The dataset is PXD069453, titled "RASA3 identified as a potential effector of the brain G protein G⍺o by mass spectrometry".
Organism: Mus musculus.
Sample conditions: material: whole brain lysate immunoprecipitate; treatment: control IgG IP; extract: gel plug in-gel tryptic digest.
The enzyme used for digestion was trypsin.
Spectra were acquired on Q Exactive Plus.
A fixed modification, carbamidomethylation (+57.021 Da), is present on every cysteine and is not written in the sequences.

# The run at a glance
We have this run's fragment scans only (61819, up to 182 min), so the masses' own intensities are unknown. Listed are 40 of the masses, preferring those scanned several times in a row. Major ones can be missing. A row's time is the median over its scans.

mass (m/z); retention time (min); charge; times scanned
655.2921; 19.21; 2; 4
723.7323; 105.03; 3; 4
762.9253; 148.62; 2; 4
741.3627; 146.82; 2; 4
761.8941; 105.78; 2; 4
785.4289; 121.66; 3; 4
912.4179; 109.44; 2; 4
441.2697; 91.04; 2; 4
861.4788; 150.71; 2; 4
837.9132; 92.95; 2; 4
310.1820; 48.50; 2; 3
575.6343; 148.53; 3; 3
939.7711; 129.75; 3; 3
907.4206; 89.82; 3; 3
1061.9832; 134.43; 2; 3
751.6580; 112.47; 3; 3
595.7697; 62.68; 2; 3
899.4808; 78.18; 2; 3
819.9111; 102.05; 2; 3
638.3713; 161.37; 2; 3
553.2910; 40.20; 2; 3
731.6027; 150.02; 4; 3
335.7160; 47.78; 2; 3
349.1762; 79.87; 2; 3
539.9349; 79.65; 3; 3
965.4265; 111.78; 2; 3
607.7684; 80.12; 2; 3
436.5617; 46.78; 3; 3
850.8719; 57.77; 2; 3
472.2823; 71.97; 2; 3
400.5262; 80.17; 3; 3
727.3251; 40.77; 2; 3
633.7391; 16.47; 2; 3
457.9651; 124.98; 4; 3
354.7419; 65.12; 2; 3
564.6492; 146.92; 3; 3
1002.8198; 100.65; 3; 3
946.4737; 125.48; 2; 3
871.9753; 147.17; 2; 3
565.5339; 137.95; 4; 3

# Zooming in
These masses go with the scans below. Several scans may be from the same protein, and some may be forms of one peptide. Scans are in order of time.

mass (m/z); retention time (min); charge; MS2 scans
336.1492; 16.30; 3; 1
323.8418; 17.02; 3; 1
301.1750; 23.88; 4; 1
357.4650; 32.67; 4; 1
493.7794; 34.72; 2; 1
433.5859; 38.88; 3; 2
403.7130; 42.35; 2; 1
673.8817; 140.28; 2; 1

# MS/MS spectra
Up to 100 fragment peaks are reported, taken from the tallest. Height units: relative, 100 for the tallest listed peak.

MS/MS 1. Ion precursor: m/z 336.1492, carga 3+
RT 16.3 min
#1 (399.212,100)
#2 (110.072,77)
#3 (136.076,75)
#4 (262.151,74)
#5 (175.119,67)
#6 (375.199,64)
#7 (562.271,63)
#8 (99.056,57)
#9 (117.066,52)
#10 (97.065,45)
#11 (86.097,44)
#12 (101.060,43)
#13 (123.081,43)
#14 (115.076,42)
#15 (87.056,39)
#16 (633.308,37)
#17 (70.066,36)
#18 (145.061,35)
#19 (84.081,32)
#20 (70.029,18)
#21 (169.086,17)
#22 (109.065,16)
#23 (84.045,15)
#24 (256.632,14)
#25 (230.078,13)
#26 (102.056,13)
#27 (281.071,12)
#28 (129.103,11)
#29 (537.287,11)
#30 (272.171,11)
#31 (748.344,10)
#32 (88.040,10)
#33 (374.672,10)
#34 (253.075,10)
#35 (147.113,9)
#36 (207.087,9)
Ion assignments: y1 +R at 175.119, y2 +S at 262.151, y3 +H at 399.212, y4 +Y at 562.271, y5 +A at 633.308, y6 +D at 748.344, y6^2+ at 374.672, b2 +GS at 145.061, a2 at 117.066, int. ND at 230.078, immonium N at 87.056, immonium D at 88.040, immonium H at 110.072, immonium Y at 136.076
Peptide candidates: {"GSNDAYHSR": "99%"}

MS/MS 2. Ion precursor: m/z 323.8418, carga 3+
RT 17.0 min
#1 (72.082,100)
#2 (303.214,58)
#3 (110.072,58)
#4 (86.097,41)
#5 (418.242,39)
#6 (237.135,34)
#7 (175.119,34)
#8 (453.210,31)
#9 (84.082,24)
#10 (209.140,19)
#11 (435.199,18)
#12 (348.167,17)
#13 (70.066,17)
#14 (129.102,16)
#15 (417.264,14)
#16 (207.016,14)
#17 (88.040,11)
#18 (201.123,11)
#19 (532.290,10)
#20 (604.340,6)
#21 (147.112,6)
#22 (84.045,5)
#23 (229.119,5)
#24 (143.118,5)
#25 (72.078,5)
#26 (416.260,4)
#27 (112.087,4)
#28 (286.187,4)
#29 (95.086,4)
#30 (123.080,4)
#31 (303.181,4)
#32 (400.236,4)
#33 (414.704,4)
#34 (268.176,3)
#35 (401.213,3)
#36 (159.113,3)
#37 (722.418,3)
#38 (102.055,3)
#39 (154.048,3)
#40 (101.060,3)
Ion assignments: y1 +R at 175.119, y2 +K at 303.214, y3 +D at 418.242, y5 +SV at 604.340, b2 +HV at 237.135, b4 +ES at 453.210, y2-NH3 at 286.187, y3-NH3 at 401.213, b3-H2O at 348.167, b4-H2O at 435.199, a2 at 209.140, int. VE-CO at 201.123, int. VE at 229.119, immonium V at 72.082, immonium E-H2O at 84.045, immonium K-NH3 at 84.082, immonium D at 88.040, immonium E at 102.055, immonium H at 110.072, immonium R-NH3 at 112.087
Peptide candidates: {"HVESVDKR": "99%"}

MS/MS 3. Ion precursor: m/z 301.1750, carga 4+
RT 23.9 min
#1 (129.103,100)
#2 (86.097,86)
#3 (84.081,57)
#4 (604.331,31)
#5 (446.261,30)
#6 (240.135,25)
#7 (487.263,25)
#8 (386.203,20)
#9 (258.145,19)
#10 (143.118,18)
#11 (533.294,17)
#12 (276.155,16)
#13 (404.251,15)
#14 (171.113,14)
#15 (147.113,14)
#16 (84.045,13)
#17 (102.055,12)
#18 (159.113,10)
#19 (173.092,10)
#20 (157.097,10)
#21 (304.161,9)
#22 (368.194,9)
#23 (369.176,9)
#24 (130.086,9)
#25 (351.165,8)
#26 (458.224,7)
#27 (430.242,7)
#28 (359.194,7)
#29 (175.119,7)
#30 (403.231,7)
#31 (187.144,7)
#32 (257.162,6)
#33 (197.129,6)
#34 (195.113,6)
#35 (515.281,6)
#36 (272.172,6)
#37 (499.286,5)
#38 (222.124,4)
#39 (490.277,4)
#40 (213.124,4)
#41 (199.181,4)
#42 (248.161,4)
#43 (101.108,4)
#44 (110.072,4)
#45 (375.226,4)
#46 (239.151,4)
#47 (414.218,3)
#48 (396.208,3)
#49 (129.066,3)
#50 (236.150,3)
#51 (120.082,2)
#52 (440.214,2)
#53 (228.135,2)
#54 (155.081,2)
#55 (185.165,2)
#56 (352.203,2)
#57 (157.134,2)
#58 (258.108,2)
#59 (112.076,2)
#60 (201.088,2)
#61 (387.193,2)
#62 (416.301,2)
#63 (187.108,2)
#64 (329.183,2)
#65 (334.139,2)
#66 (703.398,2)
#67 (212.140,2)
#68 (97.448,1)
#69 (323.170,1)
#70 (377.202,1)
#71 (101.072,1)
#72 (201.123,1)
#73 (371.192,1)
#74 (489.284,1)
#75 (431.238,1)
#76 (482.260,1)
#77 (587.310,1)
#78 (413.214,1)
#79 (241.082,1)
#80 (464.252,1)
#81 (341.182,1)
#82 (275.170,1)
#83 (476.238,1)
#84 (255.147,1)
Ion assignments: y1 +K at 147.113, y2 +E at 276.155, y3 +K at 404.251, y4 +E at 533.294, y5 +A at 604.331, y6 +V at 703.398, y6^2+ at 352.203, b2 +KQ at 257.162, b3 +E at 386.203, b4 +I at 499.286, y1-H2O at 129.103, y1-NH3 at 130.086, y2-H2O at 258.145, y4-H2O at 515.281, y5-NH3 at 587.310, b2-H2O at 239.151, b2-NH3 at 240.135, b3-H2O at 368.194, b3-NH3 at 369.176, b4-NH3 at 482.260, a1 at 101.108, int. AEK at 329.183, int. QEI at 371.192, int. AEKE at 458.224, immonium E-H2O at 84.045, immonium K-NH3 at 84.081, immonium L/I at 86.097, immonium Q at 101.072, immonium E at 102.055
Peptide candidates: {"KQEIVAEKEK": "99%"}

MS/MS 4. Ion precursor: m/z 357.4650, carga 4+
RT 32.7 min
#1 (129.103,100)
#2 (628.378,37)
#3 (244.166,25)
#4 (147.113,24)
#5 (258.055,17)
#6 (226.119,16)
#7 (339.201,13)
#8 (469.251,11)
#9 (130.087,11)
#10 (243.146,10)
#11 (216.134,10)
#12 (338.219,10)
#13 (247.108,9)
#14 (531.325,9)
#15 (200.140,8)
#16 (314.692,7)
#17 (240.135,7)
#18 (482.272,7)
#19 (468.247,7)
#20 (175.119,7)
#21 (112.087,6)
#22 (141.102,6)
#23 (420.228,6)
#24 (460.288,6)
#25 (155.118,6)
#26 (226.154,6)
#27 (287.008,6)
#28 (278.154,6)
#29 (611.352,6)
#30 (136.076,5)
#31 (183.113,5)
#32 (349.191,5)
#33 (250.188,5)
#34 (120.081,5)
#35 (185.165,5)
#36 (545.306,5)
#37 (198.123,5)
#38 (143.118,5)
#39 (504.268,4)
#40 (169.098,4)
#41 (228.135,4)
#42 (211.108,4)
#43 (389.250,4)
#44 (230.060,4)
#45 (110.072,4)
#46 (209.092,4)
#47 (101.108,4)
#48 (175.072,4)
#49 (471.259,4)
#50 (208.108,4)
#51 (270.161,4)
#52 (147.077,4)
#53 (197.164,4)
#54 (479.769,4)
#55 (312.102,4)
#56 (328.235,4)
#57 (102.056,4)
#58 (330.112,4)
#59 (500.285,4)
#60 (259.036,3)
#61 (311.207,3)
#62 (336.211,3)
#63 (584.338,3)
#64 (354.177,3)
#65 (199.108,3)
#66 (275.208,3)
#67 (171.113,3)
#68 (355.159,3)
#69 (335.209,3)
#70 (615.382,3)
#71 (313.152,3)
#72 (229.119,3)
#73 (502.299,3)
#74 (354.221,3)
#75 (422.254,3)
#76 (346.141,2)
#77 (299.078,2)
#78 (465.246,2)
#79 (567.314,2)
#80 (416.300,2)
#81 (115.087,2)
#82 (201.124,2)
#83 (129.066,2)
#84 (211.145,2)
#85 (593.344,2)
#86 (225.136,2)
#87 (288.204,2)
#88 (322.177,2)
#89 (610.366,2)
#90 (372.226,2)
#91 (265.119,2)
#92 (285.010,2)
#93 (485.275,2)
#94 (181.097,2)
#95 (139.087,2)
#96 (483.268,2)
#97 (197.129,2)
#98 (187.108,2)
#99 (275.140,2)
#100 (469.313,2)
Ion assignments: y1 +K at 147.113, y2 +K at 275.208, y3 +N at 389.250, y4 +A at 460.288, y5 +A at 531.325, y6 +P at 628.378, y6^2+ at 314.692, y8^2+ +SK at 422.254, y9^2+ +D at 479.769, b2 +KN at 243.146, b4 +IL at 469.313, b5 +D at 584.338, y1-H2O at 129.103, y1-NH3 at 130.087, y3-NH3 at 372.226, y6-NH3 at 611.352, y9-NH3^2+ at 471.259, b2-H2O at 225.136, b2-NH3 at 226.119, b3-H2O at 338.219, b3-NH3 at 339.201, b4-H2O^2+ at 226.154, b5-NH3 at 567.314, a1 at 101.108, a3 at 328.235, int. PAA at 240.135, int. PAAN at 354.177, int. PAANK at 482.272
Peptide candidates: {"KNILDSKPAANKK": "99%"}

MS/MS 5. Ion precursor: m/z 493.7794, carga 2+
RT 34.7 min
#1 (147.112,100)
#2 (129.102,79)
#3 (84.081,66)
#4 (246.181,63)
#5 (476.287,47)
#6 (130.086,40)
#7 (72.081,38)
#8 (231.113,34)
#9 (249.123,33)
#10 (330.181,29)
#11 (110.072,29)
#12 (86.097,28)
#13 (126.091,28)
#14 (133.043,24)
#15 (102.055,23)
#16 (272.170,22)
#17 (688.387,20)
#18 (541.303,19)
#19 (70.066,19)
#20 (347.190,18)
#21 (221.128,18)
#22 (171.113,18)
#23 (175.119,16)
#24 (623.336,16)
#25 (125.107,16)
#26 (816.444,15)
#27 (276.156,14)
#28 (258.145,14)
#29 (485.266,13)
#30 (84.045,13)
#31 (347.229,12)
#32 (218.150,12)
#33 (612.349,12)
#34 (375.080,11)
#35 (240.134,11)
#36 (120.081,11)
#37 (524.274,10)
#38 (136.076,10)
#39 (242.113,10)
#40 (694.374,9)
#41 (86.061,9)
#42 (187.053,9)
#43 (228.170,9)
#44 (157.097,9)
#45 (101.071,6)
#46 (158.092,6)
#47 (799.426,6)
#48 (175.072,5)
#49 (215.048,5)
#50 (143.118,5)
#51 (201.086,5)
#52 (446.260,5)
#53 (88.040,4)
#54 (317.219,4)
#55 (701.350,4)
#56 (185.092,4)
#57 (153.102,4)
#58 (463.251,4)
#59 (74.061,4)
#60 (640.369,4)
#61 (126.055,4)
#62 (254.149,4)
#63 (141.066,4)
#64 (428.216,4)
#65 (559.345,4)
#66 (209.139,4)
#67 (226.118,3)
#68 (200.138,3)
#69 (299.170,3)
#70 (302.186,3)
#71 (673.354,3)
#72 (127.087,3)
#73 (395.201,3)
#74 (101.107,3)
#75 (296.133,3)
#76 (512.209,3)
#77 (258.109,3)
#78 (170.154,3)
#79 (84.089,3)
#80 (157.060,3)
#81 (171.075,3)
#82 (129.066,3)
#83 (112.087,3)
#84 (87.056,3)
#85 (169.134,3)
Ion assignments: y1 +K at 147.112, y2 +E at 276.156, y3 +A at 347.190, y4 +V at 446.260, y5 +I at 559.345, y6 +E at 688.387, y7 +Q at 816.444, b1 +(+42.01)-K at 171.113, b2 +Q at 299.170, b3 +E at 428.216, b4 +I at 541.303, b5 +V at 640.369, y1-H2O at 129.102, y1-NH3 at 130.086, y2-H2O at 258.145, y7-NH3 at 799.426, b4-NH3 at 524.274, b5-NH3 at 623.336, b6-NH3 at 694.374, a1 at 143.118, precursor-NH3^2+ at 485.266, immonium V at 72.081, immonium E-H2O at 84.045, immonium K-NH3 at 84.081, immonium L/I at 86.097, immonium Q at 101.071, immonium K at 101.107, immonium E at 102.055
Peptide candidates: {"(+42.01)-KQEIVAEK": "90%"}

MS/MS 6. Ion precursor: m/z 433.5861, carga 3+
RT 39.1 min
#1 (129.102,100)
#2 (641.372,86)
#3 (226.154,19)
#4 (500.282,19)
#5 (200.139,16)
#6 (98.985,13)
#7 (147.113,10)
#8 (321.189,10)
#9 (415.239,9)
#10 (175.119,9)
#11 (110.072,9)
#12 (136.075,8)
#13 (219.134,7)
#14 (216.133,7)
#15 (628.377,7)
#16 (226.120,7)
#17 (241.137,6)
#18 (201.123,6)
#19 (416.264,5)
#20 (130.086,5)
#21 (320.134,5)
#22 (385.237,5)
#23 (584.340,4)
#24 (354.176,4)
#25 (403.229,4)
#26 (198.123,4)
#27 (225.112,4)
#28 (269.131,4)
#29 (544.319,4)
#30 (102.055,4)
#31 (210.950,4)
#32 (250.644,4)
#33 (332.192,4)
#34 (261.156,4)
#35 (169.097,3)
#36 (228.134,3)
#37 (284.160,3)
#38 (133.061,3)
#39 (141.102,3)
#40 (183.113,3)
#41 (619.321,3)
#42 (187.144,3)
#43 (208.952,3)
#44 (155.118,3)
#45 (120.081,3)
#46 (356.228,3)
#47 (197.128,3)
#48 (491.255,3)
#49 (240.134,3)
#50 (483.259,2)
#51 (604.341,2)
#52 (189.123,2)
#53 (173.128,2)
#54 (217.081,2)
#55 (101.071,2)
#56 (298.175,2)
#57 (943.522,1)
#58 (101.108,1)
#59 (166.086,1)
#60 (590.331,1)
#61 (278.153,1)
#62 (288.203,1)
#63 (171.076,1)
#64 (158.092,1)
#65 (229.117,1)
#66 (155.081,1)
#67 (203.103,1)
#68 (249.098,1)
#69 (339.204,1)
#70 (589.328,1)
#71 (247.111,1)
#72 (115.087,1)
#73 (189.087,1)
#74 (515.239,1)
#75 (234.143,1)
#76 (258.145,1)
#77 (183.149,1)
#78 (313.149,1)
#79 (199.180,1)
Against scan 4, the neutral mass is about 128.09 Da lighter. Shared peaks include that scan's b5 and y1. Moved by the same mass, divided by the ion's charge: scan 4's y3 to 261.156 (y2 here), y4 to 332.192 (y3 here), y5 to 403.229 (y4 here), y6 to 500.282 (y5 here), y6^2+ to 250.644 (y5^2+ here).
Ion assignments: y1 +K at 147.113, y2 +N at 261.156, y3 +A at 332.192, y4 +A at 403.229, y5 +P at 500.282, y5^2+ at 250.644, y6 +K at 628.377, y9 +LDS at 943.522, b3 +KNI at 356.228, b5 +LD at 584.340, y1-H2O at 129.102, y1-NH3 at 130.086, y5-NH3 at 483.259, b2-NH3 at 226.120, b3-NH3 at 339.204, b4-H2O^2+ at 226.154, b5-NH3^2+ at 284.160, a1 at 101.108
Peptide candidates: {"KNILDSKPAANK": "99%"}

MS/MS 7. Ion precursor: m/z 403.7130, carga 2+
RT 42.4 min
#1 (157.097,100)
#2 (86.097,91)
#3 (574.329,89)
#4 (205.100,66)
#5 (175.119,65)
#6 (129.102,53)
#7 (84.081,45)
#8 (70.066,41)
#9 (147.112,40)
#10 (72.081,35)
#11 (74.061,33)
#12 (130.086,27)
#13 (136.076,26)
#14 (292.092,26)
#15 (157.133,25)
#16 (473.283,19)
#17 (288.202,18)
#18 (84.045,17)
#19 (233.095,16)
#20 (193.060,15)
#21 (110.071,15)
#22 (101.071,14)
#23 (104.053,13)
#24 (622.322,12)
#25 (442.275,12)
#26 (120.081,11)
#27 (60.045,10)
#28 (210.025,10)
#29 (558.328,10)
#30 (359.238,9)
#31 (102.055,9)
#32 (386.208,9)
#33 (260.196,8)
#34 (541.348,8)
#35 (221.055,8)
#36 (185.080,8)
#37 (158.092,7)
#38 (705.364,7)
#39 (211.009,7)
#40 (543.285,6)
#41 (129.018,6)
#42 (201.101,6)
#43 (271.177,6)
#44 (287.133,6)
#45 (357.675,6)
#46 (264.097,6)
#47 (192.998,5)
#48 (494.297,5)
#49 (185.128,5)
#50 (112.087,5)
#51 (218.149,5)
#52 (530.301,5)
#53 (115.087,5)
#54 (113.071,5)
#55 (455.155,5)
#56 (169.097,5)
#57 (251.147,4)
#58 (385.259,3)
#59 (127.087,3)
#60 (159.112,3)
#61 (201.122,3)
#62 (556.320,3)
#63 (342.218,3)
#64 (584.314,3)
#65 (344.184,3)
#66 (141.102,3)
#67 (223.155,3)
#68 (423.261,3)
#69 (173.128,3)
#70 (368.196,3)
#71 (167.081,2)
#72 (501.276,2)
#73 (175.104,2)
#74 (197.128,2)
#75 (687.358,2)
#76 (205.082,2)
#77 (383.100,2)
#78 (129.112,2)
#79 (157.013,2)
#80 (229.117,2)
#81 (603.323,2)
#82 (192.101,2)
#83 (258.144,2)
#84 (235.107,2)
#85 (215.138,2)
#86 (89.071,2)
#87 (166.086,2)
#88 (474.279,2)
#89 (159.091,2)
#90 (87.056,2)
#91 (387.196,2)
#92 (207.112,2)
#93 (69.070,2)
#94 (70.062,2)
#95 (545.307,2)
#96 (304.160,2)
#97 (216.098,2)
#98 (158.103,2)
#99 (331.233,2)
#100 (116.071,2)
Ion assignments: y1 +R at 175.119, y2 +L at 288.202, y3 +A at 359.238, y4 +N at 473.283, y5 +T at 574.329, y6 +M at 705.364, b2 +TM at 233.095, y1-NH3 at 158.092, y2-NH3 at 271.177, y3-NH3 at 342.218, y5-H2O at 556.320, y6-H2O at 687.358, y6-H2O^2+ at 344.184, a1 at 74.061, a2 at 205.100, int. TNA at 287.133, immonium L/I at 86.097, immonium N at 87.056, immonium M at 104.053, immonium R-NH3 at 112.087, immonium R at 129.112
Peptide candidates: {"TMTNALR": "99%"}

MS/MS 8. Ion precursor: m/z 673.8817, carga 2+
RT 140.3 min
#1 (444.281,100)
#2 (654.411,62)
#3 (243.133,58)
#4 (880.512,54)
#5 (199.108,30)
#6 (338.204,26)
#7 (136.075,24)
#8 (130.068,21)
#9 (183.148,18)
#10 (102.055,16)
Ion assignments: y4 at 444.281, y6 +PI at 654.411, y8 +PE at 880.512, b3 +(-17.03)-QLL at 338.204, int. LE at 243.133, immonium E at 102.055
Peptide candidates: {"(-17.03)-QLLEPEPIPLSK": "90%"}

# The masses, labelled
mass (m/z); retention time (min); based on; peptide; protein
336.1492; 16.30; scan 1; GSNDAYHSR; Cst3
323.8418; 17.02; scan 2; HVESVDKR; Scrib
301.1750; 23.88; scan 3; KQEIVAEKEK; Coro1c
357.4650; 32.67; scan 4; KNILDSKPAANKK; Coro1c
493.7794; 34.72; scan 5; (+42.01)-KQEIVAEK; Coro1c
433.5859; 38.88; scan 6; KNILDSKPAANK; Coro1c
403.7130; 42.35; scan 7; TMTNALR; Psmd3
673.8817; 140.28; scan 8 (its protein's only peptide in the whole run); (-17.03)-QLLEPEPIPLSK; Osbpl6 (rests on one peptide)

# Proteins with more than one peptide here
- Scans 3, 4, 5 and 6: 4 peptides of Coronin-1C (Coro1c, Q9WUM4). These scans cover residues 205-214 and 407-419 of its 474 residues.